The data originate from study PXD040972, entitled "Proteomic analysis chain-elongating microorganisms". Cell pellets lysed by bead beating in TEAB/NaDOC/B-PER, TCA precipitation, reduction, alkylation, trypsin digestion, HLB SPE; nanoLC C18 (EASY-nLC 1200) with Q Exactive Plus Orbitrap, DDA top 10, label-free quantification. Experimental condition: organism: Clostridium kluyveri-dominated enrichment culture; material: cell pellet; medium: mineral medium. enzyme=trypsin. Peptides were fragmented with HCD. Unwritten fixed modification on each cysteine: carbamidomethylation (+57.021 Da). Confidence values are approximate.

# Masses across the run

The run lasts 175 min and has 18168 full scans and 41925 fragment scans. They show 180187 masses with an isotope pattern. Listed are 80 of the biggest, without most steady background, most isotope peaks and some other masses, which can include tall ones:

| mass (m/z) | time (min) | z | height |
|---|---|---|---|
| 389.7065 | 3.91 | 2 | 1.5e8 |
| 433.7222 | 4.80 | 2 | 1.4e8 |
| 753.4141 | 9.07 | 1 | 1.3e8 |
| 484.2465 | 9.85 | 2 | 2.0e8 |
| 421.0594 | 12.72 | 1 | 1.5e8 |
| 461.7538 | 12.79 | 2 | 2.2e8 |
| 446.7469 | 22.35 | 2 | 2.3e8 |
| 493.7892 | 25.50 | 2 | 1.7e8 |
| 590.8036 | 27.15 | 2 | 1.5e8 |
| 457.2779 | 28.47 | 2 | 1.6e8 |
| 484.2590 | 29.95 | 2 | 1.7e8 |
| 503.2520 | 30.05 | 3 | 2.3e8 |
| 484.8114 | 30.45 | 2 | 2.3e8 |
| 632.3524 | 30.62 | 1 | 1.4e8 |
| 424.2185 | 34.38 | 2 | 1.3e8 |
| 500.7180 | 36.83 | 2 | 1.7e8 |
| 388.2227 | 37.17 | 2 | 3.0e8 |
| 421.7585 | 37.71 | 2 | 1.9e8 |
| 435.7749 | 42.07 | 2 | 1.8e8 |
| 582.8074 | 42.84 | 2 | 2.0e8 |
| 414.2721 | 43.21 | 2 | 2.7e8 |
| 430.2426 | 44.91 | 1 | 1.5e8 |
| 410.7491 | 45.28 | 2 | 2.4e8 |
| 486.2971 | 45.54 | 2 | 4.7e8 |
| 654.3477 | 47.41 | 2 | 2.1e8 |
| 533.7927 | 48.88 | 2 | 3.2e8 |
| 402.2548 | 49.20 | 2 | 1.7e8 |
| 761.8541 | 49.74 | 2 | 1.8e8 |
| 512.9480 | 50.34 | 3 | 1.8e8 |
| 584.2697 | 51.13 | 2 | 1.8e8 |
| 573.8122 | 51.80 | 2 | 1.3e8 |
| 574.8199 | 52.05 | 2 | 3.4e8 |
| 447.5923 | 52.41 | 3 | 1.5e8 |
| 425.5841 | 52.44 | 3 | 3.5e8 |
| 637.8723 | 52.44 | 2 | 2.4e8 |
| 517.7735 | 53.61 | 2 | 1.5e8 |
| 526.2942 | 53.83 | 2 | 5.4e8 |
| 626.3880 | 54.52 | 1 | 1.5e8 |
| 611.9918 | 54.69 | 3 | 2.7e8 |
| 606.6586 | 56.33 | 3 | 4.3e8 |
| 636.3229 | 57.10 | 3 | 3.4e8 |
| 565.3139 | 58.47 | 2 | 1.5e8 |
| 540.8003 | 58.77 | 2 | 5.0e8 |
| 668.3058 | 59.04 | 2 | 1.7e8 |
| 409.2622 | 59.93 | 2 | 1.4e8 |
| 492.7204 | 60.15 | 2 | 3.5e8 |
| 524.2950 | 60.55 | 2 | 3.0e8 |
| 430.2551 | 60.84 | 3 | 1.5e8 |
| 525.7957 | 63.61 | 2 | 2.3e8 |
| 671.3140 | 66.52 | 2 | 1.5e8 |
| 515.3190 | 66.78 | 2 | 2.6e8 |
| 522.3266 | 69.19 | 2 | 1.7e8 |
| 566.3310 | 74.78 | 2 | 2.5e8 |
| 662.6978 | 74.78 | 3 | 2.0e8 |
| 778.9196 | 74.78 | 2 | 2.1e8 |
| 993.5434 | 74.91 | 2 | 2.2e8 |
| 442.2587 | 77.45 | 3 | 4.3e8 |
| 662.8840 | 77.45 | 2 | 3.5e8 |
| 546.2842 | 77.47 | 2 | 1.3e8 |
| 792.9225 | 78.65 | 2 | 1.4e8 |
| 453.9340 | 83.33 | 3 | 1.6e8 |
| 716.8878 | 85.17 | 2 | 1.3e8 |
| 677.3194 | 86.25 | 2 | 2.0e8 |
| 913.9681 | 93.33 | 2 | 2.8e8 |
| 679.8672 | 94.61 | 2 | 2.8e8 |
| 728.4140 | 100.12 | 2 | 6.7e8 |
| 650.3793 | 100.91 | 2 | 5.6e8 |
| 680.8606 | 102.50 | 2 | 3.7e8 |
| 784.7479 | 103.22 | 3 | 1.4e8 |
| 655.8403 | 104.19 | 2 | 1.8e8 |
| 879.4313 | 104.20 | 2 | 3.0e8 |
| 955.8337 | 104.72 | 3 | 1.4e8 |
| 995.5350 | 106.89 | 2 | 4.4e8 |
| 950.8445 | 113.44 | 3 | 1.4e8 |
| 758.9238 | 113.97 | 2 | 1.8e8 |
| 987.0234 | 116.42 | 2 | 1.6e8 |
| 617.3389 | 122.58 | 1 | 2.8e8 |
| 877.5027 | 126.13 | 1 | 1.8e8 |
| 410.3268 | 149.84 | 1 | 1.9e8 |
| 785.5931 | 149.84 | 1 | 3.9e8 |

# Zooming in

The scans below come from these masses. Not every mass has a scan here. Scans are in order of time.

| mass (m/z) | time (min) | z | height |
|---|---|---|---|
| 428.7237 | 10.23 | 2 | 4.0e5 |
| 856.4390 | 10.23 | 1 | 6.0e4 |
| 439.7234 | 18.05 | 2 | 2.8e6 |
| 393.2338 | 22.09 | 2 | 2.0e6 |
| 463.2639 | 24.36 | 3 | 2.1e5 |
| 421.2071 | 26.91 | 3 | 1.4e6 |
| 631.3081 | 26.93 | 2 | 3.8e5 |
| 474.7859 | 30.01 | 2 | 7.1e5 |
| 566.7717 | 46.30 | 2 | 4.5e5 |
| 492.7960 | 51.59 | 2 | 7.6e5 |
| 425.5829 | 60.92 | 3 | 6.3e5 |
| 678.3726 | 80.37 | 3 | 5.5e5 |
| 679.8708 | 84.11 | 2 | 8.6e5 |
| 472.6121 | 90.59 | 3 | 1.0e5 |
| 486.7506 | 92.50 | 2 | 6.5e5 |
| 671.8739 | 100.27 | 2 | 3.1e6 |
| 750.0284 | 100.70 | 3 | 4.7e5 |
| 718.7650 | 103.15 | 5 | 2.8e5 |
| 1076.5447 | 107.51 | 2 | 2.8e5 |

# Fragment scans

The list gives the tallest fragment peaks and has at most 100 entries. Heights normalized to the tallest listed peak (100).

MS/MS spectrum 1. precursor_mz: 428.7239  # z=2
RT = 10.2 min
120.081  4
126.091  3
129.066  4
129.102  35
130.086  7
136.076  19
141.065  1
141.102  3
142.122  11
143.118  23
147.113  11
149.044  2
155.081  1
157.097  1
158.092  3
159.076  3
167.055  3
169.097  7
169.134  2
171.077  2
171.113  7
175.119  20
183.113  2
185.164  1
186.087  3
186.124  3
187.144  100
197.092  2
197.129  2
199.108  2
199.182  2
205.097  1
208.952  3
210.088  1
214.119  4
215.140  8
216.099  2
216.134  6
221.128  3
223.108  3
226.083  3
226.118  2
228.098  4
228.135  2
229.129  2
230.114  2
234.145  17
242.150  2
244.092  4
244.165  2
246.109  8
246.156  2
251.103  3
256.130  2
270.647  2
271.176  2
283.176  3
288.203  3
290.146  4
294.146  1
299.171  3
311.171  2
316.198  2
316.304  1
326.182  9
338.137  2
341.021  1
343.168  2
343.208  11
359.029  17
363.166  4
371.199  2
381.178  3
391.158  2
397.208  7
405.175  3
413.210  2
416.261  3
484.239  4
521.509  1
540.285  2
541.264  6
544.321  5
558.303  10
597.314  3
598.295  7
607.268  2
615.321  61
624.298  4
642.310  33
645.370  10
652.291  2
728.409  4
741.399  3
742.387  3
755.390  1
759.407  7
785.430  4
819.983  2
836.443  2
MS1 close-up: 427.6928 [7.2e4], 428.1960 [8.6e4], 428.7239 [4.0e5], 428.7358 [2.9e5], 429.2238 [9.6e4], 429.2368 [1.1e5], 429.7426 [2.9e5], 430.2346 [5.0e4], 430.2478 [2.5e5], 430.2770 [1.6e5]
ID: TITGSYSK [0.99]
Peaks accounted for: 129.102 is y1-H2O+, 130.086 is y1-NH3+, 136.076 is Imm-Y, 147.113 is y1+, 187.144 is a2+, 197.129 is b2-H2O+, 215.140 is b2+, 216.134 is y2-H2O+, 228.098 is internal-TGS-H2O, 234.145 is y2+, 246.109 is internal-TGS, 338.137 is internal-SYS, 397.208 is y3+, 484.239 is y4+, 541.264 is y5+, 624.298 is y6-H2O+, 642.310 is y6+, 755.390 is y7+

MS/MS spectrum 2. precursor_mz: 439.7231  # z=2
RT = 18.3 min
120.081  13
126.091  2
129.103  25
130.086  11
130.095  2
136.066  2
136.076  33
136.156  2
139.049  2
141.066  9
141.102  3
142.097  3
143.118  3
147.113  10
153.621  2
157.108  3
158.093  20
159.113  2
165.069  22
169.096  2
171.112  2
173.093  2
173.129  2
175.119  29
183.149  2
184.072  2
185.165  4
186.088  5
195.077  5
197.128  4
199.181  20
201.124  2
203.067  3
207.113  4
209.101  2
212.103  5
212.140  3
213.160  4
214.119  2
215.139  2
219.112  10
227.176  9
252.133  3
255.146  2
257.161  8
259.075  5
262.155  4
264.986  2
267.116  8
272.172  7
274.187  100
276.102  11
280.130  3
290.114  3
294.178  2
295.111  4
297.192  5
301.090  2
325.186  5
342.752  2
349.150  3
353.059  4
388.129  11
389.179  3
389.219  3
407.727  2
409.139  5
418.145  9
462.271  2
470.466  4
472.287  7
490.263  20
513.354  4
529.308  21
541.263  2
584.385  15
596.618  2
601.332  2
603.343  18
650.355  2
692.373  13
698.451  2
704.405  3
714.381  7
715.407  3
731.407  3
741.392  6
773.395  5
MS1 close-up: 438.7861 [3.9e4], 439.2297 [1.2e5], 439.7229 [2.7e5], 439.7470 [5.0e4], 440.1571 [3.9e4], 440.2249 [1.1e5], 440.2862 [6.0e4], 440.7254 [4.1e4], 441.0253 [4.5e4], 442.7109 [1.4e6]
ID: M[Oxidation]QITDVR [0.99]
Peaks accounted for: 157.108 is y1-H2O+, 158.093 is y1-NH3+, 175.119 is y1+, 212.103 is b2-CH4SO+, 257.161 is y2-NH3+, 259.075 is b2-NH3+, 274.187 is y2+, 276.102 is b2+, 325.186 is b3-CH4SO+, 389.219 is y3+, 407.727 is parent-CH4SO++, 490.263 is y4+, 541.263 is b5-CH4SO+, 603.343 is y5+, 714.381 is y6-NH3+, 731.407 is y6+

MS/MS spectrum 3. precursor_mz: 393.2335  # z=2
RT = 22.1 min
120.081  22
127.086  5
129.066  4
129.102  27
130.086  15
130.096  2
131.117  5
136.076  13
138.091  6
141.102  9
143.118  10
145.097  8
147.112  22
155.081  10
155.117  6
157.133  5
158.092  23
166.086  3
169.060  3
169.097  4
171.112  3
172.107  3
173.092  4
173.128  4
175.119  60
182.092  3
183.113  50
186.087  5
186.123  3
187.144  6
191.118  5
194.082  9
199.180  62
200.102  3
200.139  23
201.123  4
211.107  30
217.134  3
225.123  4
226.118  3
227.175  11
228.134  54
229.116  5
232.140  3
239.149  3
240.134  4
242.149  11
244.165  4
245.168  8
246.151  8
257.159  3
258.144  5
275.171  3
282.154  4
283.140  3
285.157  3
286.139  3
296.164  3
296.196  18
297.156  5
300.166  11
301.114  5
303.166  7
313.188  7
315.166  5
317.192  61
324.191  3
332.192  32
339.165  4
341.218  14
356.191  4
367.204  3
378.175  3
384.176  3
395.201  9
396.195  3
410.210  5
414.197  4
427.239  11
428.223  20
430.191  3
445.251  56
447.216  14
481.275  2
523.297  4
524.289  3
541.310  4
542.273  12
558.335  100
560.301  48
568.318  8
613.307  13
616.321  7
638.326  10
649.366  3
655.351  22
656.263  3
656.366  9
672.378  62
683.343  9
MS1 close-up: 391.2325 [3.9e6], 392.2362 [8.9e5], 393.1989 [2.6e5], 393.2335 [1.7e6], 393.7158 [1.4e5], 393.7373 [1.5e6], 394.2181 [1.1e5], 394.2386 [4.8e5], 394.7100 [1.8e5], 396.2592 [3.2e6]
ID: LNLQAAR [0.98]
Peaks accounted for: 158.092 is y1-NH3+, 172.107 is internal-QA-CO, 175.119 is y1+, 200.102 is internal-QA, 200.139 is a2+, 211.107 is b2-NH3+, 228.134 is b2+, 242.149 is internal-LQ, 300.166 is y3-NH3+, 313.188 is internal-LQA, 317.192 is y3+, 324.191 is b3-NH3+, 341.218 is b3+, 356.191 is internal-NLQ, 427.239 is y4-H2O+, 428.223 is y4-NH3+, 445.251 is y4+, 541.310 is y5-NH3+, 558.335 is y5+, 655.351 is y6-NH3+, 672.378 is y6+

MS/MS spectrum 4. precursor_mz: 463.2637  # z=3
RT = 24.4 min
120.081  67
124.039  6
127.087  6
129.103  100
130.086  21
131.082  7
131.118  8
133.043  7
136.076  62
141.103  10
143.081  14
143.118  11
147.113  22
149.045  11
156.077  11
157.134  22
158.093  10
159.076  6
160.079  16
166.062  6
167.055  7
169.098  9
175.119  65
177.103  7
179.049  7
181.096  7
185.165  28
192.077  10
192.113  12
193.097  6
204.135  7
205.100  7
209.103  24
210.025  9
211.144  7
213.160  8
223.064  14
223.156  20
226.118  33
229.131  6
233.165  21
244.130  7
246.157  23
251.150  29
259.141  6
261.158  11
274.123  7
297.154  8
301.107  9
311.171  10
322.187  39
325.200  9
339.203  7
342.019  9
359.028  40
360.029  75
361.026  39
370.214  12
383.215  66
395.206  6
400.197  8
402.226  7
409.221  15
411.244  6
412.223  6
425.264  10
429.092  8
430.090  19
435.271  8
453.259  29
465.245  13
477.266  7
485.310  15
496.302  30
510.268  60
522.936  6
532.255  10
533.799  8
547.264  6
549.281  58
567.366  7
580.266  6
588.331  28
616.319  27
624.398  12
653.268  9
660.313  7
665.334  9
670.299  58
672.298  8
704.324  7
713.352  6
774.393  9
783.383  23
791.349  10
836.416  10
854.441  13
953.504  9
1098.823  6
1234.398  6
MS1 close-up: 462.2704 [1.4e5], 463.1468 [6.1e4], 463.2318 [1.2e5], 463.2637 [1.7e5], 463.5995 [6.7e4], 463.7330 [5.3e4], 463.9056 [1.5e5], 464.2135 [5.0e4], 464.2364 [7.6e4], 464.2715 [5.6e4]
ID: LAHLVDDKIHAR [0.99]
Peaks accounted for: 157.134 is a2+, 158.093 is y1-NH3+, 175.119 is y1+, 192.113 is y3++, 229.131 is y2-NH3+, 246.157 is y2+, 322.187 is b3+, 370.214 is y6++, 383.215 is y3+, 435.271 is b4+, 477.266 is y8++, 496.302 is y4+, 533.799 is y9++, 624.398 is y5+, 854.441 is y7+, 953.504 is y8+

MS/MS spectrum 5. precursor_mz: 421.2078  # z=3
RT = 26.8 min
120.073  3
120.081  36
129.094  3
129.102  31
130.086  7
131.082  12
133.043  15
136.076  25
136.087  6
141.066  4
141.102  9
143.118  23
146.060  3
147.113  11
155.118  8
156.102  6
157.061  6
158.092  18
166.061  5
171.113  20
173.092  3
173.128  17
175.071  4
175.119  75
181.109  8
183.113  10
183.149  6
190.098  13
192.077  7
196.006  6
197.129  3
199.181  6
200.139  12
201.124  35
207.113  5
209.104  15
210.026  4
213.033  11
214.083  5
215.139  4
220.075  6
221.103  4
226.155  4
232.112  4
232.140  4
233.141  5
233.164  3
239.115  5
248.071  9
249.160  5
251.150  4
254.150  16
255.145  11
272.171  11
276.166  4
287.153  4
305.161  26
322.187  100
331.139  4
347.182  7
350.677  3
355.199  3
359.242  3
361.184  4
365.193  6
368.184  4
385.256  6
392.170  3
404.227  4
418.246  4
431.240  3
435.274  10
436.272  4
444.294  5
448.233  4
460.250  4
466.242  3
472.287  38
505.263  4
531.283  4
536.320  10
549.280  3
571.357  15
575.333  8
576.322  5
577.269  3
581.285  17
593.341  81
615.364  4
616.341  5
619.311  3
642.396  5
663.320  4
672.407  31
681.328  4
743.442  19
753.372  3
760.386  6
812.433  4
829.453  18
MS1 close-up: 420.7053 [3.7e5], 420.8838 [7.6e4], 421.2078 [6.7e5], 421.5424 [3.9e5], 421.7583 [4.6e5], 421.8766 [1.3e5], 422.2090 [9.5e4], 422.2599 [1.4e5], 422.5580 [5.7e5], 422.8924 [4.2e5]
ID: NIHTTNCVFR [0.95]
Peaks accounted for: 120.081 is Imm-F, 133.043 is Imm-C(cam), 158.092 is y1-NH3+, 175.119 is y1+, 200.139 is a2+, 305.161 is y2-NH3+, 322.187 is y2+, 347.182 is b3-H2O+, 365.193 is b3+, 404.227 is y3-NH3+, 448.233 is b4-H2O+, 466.242 is b4+, 549.280 is b5-H2O+, 581.285 is y4+, 663.320 is b6-H2O+, 681.328 is b6+

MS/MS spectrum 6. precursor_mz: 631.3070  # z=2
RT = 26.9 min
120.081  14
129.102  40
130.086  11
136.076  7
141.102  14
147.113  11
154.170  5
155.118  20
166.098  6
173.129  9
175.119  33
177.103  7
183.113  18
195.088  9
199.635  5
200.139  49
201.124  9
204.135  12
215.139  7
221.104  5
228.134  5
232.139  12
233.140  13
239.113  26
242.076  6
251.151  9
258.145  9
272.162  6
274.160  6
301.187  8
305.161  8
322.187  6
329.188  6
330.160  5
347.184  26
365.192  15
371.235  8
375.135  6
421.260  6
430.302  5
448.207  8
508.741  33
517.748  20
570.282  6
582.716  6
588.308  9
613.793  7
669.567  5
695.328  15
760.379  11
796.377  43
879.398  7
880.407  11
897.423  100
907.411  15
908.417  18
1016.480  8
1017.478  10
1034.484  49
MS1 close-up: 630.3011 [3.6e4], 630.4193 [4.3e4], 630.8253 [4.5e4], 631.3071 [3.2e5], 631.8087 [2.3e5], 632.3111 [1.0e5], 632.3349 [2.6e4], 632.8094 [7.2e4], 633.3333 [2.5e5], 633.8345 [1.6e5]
The same neutral mass as scan 5, in a different charge state and at about the same time. The peaks in common include scan 5's b3+, y1+ and y2+.
ID: NIHTTNCVFR [0.99]
Peaks accounted for: 120.081 is Imm-F, 175.119 is y1+, 200.139 is a2+, 221.104 is internal-HT-H2O, 228.134 is b2+, 239.113 is internal-HT, 251.151 is internal-IH, 305.161 is y2-NH3+, 322.187 is y2+, 347.184 is b3-H2O+, 365.192 is b3+, 421.260 is y3+, 508.741 is y8-H2O++, 517.748 is y8++, 695.328 is y5+, 796.377 is y6+, 880.407 is y7-NH3+, 897.423 is y7+, 1016.480 is y8-H2O+, 1017.478 is y8-H2O+ isotope, 1034.484 is y8+

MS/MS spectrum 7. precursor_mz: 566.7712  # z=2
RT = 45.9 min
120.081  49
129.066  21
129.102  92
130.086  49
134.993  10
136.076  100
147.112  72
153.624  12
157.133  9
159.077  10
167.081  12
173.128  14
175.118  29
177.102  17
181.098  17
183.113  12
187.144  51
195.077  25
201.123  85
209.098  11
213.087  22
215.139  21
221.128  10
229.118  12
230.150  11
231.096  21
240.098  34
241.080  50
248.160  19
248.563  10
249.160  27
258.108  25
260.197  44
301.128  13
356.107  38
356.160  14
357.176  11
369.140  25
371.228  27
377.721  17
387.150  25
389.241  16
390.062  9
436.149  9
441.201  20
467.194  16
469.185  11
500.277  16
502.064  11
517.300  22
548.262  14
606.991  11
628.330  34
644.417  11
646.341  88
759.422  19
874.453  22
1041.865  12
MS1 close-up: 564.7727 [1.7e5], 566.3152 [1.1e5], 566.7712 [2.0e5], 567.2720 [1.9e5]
ID: EEDIEQELK [0.99]
Peaks accounted for: 129.102 is y1-H2O+, 130.086 is y1-NH3+, 147.112 is y1+, 231.096 is a2+, 241.080 is b2-H2O+, 260.197 is y2+, 356.107 is b3-H2O+, 369.140 is internal-EQE-H2O, 371.228 is y3-H2O+, 387.150 is internal-EQE, 389.241 is y3+, 500.277 is y4-NH3+, 517.300 is y4+, 628.330 is y5-H2O+, 646.341 is y5+, 759.422 is y6+, 874.453 is y7+

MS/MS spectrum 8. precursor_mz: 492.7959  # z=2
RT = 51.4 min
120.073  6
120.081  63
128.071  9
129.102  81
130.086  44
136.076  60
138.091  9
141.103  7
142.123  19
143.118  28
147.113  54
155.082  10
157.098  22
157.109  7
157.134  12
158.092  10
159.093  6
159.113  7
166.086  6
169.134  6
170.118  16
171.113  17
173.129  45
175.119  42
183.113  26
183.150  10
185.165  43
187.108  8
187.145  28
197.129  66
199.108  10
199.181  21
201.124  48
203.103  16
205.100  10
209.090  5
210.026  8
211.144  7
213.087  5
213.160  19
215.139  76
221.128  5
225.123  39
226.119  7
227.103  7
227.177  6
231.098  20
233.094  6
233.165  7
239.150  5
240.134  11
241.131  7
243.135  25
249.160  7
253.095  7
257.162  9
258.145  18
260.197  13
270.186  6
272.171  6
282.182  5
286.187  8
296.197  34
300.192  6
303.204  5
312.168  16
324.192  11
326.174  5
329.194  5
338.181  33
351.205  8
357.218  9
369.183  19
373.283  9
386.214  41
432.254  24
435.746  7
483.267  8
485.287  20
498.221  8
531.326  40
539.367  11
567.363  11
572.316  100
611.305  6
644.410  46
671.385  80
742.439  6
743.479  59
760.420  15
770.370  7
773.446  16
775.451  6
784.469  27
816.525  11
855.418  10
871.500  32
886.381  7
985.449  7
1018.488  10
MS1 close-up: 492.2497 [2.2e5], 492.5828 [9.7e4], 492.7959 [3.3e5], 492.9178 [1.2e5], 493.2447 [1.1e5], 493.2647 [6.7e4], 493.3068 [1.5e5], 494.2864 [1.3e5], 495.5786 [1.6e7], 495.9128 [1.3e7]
ID: ISIVSVGPGR [0.99]
Peaks accounted for: 157.109 is y1-H2O+, 158.092 is y1-NH3+, 173.129 is a2+, 175.119 is y1+, 183.113 is b2-H2O+, 201.124 is b2+, 282.182 is internal-SIV-H2O, 296.197 is b3-H2O+, 300.192 is internal-SIV, 312.168 is y3-NH3+, 329.194 is y3+, 386.214 is y4+, 485.287 is y5+, 572.316 is y6+, 671.385 is y7+, 784.469 is y8+, 871.500 is y9+

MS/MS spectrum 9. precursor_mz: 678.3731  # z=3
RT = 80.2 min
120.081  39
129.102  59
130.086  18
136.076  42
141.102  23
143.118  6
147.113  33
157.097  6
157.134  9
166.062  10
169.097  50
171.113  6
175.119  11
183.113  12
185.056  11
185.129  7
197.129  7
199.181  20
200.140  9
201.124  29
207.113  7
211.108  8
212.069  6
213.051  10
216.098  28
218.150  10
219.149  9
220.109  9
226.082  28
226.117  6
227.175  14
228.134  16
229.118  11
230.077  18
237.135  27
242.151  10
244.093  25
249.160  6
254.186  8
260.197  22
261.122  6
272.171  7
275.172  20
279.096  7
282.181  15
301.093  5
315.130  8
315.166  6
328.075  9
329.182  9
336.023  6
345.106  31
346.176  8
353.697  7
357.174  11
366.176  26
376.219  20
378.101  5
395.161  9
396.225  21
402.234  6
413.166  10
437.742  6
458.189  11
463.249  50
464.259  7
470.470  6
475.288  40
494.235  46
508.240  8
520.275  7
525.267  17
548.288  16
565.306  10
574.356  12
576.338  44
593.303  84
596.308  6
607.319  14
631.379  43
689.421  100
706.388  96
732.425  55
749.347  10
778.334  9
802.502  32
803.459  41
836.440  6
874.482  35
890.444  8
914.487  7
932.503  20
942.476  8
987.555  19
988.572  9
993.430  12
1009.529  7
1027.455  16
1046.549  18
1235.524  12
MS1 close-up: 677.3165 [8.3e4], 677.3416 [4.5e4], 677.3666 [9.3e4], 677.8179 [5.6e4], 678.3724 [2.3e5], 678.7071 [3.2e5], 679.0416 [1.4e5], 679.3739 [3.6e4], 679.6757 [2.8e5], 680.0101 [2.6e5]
ID: VHEQVIPAINEATGVSQLK [0.99]
Peaks accounted for: 129.102 is y1-H2O+, 130.086 is y1-NH3+, 147.113 is y1+, 237.135 is b2+, 260.197 is y2+, 282.181 is internal-IPA, 315.130 is internal-NEA, 315.166 is internal-VSQ, 329.182 is internal-SQL, 353.697 is b6++, 357.174 is internal-EQV, 366.176 is b3+, 396.225 is internal-PAIN, 402.234 is y8++, 437.742 is b8++, 475.288 is y4+, 494.235 is b4+, 525.267 is internal-PAINE, 565.306 is a5+, 574.356 is y5+, 593.303 is b5+, 607.319 is b11-NH3++, 631.379 is y6+, 706.388 is b6+, 732.425 is y7+, 803.459 is y8+, 874.482 is b8+, 914.487 is y9-H2O+, 932.503 is y9+, 987.555 is b9+, 1046.549 is y10+

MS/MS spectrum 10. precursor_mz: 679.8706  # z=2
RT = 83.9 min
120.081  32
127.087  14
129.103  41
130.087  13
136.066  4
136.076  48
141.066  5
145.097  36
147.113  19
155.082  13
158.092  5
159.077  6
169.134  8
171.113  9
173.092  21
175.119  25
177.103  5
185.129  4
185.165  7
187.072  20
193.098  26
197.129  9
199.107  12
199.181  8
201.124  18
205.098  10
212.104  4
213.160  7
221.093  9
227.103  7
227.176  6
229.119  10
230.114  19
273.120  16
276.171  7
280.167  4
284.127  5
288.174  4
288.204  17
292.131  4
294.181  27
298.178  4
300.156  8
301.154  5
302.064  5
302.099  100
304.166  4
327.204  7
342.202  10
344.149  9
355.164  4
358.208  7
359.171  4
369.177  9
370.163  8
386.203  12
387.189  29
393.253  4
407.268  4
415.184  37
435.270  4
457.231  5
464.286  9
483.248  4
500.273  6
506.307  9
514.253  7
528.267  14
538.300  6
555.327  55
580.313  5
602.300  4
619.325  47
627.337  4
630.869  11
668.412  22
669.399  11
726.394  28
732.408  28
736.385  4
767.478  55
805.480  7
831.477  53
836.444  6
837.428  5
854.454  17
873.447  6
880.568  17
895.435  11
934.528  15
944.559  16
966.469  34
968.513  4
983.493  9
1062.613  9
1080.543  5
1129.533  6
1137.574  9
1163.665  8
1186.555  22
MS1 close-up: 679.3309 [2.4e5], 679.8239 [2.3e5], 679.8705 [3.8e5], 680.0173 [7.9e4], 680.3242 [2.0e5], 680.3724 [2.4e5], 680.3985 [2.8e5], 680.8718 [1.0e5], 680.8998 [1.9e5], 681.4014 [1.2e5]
ID: ADDLIVIPVM[Oxidation]TR [0.99]
Peaks accounted for: 158.092 is y1-NH3+, 159.077 is a2+, 175.119 is y1+, 187.072 is b2+, 276.171 is y2+, 302.099 is b3+, 342.202 is internal-DLI, 344.149 is internal-DDL, 387.189 is a4+, 415.184 is b4+, 457.231 is internal-DDLI, 500.273 is a5+, 528.267 is b5+, 555.327 is y5-CH4SO+, 602.300 is y5-NH3+, 619.325 is y5+, 627.337 is b6+, 668.412 is y6-CH4SO+, 732.408 is y6+, 767.478 is y7-CH4SO+, 831.477 is y7+, 880.568 is y8-CH4SO+, 944.559 is y8+

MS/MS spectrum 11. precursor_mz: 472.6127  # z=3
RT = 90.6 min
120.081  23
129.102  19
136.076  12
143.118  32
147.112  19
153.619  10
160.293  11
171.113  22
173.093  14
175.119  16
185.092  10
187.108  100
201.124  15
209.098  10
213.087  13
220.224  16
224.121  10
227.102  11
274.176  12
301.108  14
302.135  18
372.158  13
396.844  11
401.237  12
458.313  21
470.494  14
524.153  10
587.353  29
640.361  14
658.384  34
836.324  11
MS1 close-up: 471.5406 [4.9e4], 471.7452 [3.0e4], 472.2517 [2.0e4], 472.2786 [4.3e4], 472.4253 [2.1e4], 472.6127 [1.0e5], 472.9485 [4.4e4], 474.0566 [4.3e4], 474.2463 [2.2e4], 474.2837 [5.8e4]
ID: RLMLGSVAEGLIR as its M+1 isotope [0.90]
Peaks accounted for: 175.119 is y1+, 201.124 is b3++, 401.237 is b3+, 458.313 is y4+, 587.353 is y5+, 640.361 is b6-H2O+, 658.384 is y6+

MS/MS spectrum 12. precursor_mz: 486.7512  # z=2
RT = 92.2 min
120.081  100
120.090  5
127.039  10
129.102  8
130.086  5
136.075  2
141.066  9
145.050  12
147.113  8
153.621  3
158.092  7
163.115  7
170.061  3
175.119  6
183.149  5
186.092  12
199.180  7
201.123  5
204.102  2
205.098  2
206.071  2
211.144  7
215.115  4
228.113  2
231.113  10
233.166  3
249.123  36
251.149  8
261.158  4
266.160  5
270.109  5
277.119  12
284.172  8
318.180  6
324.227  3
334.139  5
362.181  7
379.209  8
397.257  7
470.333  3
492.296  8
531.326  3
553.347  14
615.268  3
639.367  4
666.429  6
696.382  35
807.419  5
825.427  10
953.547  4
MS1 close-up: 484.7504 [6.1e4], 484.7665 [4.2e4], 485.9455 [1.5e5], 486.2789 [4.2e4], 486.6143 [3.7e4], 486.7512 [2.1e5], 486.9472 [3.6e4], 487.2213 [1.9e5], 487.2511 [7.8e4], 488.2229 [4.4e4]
ID: FEGFIFGR [0.99]
Peaks accounted for: 120.081 is Imm-F, 158.092 is y1-NH3+, 175.119 is y1+, 205.098 is internal-GF, 215.115 is y2-NH3+, 233.166 is internal-FI-CO, 249.123 is a2+, 261.158 is internal-FI, 277.119 is b2+, 318.180 is internal-GFI, 334.139 is b3+, 362.181 is y3-NH3+, 379.209 is y3+, 492.296 is y4+, 639.367 is y5+, 696.382 is y6+, 807.419 is y7-H2O+, 825.427 is y7+

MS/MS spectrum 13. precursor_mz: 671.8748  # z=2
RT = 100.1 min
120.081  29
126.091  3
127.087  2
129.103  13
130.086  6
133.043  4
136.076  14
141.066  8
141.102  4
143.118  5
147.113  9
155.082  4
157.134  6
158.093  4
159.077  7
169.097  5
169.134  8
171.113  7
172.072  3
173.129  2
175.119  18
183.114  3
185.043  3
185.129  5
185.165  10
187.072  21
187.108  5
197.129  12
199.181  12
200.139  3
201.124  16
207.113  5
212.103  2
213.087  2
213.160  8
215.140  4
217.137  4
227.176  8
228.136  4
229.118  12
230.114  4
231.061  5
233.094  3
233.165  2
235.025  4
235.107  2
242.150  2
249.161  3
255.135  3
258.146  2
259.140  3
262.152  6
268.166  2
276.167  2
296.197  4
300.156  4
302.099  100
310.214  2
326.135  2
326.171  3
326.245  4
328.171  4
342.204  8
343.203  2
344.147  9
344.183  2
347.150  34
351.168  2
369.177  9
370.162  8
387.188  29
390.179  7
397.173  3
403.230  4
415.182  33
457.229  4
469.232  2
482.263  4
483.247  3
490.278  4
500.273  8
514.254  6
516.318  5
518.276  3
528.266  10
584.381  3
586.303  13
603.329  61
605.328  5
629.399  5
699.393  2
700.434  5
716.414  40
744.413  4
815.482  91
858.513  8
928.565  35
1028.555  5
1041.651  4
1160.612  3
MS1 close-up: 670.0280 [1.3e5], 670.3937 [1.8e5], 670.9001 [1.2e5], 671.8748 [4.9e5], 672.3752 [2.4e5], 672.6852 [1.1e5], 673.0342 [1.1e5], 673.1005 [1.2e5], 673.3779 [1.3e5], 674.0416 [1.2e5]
Against scan 10, this peptide measures about 15.99 Da lighter. Recurring here: scan 10's b2+, b3+, b4+, b5+, y1+ and y2+. Shifted by that mass: that scan's y5+ to 603.329, y6+ to 716.414, y7+ to 815.482, y8+ to 928.565.
ID: ADDLIVIPVMTR [0.99]
Peaks accounted for: 158.093 is y1-NH3+, 159.077 is a2+, 169.134 is internal-PV-CO, 175.119 is y1+, 185.165 is internal-IV-CO, 187.072 is b2+, 197.129 is internal-PV, 199.181 is internal-LI-CO, 201.124 is internal-DL-CO, 213.160 is internal-IV, 227.176 is internal-LI, 229.118 is internal-DL, 231.061 is internal-DD, 233.094 is internal-MT, 259.140 is y2-NH3+, 276.167 is y2+, 302.099 is b3+, 310.214 is internal-VIP, 326.245 is internal-LIV, 328.171 is internal-PVM, 342.204 is internal-DLI, 344.147 is internal-DDL, 387.188 is a4+, 390.179 is y3-NH3+, 397.173 is b4-H2O+, 415.182 is b4+, 457.229 is internal-DDLI, 500.273 is a5+, 528.266 is b5+, 586.303 is y5-NH3+, 603.329 is y5+, 699.393 is y6-NH3+, 716.414 is y6+, 815.482 is y7+, 928.565 is y8+, 1041.651 is y9+

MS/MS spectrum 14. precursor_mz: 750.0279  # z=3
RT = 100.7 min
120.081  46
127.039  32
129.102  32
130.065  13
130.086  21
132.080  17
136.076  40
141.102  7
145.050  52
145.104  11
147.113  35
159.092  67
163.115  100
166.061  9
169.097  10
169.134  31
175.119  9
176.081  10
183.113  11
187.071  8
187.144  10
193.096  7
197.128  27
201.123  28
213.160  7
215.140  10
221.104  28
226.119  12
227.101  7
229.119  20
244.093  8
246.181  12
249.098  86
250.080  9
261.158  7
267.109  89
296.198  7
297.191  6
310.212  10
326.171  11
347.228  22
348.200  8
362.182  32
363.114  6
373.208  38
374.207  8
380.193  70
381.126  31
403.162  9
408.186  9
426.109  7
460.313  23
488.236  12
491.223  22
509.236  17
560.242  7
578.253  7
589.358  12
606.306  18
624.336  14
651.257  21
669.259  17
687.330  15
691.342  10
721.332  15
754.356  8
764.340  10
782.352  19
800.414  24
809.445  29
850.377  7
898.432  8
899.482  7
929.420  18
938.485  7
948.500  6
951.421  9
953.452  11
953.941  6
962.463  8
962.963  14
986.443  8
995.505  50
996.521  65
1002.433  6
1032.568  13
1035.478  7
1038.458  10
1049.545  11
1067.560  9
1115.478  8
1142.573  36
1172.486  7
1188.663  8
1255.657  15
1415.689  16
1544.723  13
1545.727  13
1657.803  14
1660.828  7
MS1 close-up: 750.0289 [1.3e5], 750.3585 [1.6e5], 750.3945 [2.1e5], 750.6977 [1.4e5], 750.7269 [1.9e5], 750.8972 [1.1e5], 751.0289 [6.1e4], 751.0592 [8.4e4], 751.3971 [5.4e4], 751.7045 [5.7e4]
ID: KGNCWDNSVM[Oxidation]ERFFLSLK as its M+1 isotope [0.15]; else FSDIVEGKTFQEKM[Oxidation]DEATR as its M+1 isotope [0.10]
The fragments do not clearly separate these candidates.
Peaks accounted for (first sequence): 120.081 is Imm-F, 129.102 is y1-H2O+, 130.086 is y1-NH3+, 147.113 is y1+, 159.092 is Imm-W, 169.097 is b2-NH3+, 347.228 is y3+, 460.313 is y4+, 669.259 is b11++

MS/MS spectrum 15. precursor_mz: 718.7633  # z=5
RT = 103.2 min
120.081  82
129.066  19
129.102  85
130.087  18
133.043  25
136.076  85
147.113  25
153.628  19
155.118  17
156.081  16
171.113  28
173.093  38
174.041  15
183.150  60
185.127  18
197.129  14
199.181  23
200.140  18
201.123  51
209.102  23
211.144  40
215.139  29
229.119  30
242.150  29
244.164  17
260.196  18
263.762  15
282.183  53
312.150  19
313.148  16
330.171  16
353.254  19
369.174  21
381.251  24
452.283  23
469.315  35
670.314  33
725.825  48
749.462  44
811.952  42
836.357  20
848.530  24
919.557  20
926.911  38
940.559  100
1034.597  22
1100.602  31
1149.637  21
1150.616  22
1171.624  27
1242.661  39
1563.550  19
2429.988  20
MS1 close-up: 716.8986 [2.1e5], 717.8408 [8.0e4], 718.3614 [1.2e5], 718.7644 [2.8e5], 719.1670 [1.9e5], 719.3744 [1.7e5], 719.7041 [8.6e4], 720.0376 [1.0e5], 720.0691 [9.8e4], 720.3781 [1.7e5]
ID: KPPM[Oxidation]VDHEWADQLCEIPLAVAACPTAAVRPTK as its M+2 isotope [0.85]
Peaks accounted for: 129.102 is y1-H2O+, 130.087 is y1-NH3+, 133.043 is Imm-C(cam), 147.113 is y1+, 242.150 is internal-AVA, 282.183 is internal-PLA, 381.251 is internal-PLAV, 725.825 is b12++, 811.952 is y16++, 926.911 is b15++, 940.559 is y9+, 1100.602 is y10+, 1171.624 is y11+, 1242.661 is y12+

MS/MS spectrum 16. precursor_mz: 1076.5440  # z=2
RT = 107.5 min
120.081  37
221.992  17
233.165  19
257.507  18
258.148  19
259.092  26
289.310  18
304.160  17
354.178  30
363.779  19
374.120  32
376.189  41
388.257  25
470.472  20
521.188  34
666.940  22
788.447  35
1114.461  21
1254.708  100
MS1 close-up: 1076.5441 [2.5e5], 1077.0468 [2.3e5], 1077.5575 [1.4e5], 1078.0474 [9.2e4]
ID: IFDEEYTPQQISAEIIQK [0.60]
Peaks accounted for: 120.081 is Imm-F, 233.165 is a2+, 258.148 is y2-NH3+, 259.092 is internal-EE, 354.178 is internal-PQQ, 374.120 is internal-DEE, 376.189 is b3+, 388.257 is y3+, 521.188 is internal-FDEE, 788.447 is y7+, 1254.708 is y11+

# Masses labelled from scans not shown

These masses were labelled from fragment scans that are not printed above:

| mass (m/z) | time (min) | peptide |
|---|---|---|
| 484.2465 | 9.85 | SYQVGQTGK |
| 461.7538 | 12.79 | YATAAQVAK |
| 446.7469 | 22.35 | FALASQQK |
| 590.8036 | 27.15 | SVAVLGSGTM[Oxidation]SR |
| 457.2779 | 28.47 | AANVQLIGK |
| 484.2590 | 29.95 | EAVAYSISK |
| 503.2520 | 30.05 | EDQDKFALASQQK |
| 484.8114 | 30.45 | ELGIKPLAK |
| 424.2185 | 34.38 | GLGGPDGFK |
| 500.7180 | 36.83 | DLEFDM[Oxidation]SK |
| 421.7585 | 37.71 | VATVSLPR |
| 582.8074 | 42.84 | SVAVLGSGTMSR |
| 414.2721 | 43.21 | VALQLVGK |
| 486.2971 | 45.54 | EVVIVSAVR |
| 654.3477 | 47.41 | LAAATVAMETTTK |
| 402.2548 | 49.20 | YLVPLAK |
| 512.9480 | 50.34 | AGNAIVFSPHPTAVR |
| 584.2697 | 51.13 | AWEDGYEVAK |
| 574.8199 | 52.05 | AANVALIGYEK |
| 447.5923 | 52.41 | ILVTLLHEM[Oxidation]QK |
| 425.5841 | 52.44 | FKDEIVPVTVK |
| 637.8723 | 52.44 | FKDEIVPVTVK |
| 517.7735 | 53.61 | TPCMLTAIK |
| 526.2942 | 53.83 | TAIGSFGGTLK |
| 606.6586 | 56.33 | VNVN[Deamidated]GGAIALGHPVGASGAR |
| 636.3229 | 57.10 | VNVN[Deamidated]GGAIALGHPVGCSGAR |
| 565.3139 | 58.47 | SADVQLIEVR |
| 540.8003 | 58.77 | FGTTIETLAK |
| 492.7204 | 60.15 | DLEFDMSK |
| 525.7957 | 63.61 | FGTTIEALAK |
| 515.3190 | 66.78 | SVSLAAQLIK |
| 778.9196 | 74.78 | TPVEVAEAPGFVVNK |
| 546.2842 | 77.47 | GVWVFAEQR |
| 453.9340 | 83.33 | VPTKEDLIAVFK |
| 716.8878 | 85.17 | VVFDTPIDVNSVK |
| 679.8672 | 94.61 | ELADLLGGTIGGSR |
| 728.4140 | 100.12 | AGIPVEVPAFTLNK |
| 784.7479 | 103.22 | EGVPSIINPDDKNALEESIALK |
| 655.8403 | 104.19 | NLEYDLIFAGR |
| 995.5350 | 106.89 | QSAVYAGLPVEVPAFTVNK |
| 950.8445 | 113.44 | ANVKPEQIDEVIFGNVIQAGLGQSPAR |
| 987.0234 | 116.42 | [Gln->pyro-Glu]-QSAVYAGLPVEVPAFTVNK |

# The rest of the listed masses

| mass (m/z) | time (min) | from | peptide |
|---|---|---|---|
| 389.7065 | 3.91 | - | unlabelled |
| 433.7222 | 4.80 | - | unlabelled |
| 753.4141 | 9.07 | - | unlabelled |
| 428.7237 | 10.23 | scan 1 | TITGSYSK |
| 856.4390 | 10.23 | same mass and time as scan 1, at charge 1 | TITGSYSK |
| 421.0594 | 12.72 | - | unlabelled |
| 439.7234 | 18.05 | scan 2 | M[Oxidation]QITDVR |
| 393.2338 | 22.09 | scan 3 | LNLQAAR |
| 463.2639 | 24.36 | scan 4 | LAHLVDDKIHAR |
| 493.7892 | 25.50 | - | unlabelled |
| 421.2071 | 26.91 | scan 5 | NIHTTNCVFR |
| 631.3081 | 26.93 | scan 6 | NIHTTNCVFR |
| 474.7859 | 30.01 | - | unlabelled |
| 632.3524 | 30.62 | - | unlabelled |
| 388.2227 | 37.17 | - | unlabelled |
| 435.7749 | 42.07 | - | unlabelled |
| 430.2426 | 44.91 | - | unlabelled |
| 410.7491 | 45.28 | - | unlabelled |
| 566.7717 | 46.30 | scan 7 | EEDIEQELK |
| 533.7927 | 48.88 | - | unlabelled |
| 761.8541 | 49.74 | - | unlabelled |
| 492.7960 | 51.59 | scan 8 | ISIVSVGPGR |
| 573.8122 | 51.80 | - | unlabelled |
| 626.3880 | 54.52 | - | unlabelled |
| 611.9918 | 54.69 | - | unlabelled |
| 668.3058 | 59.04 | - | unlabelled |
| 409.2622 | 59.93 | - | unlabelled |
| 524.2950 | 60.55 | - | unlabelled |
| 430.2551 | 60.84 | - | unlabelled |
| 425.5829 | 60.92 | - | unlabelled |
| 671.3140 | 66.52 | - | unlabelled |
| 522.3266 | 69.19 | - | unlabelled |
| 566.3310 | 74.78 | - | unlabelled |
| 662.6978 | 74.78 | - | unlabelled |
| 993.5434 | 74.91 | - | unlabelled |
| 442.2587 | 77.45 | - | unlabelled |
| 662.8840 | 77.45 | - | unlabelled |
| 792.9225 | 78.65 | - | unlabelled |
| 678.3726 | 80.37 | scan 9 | VHEQVIPAINEATGVSQLK |
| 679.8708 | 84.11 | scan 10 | ADDLIVIPVM[Oxidation]TR |
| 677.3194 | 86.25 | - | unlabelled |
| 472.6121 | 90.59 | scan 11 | RLMLGSVAEGLIR as its M+1 isotope |
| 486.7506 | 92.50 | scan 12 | FEGFIFGR |
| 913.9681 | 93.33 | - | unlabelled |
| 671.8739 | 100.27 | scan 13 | ADDLIVIPVMTR |
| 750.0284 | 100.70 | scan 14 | KGNCWDNSVM[Oxidation]ERFFLSLK as its M+1 isotope (only a guess) |
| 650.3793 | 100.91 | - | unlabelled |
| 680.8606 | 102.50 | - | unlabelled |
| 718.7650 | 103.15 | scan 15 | KPPM[Oxidation]VDHEWADQLCEIPLAVAACPTAAVRPTK as its M+2 isotope |
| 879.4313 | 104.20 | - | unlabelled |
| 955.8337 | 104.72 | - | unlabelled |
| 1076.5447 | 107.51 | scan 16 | IFDEEYTPQQISAEIIQK (uncertain) |
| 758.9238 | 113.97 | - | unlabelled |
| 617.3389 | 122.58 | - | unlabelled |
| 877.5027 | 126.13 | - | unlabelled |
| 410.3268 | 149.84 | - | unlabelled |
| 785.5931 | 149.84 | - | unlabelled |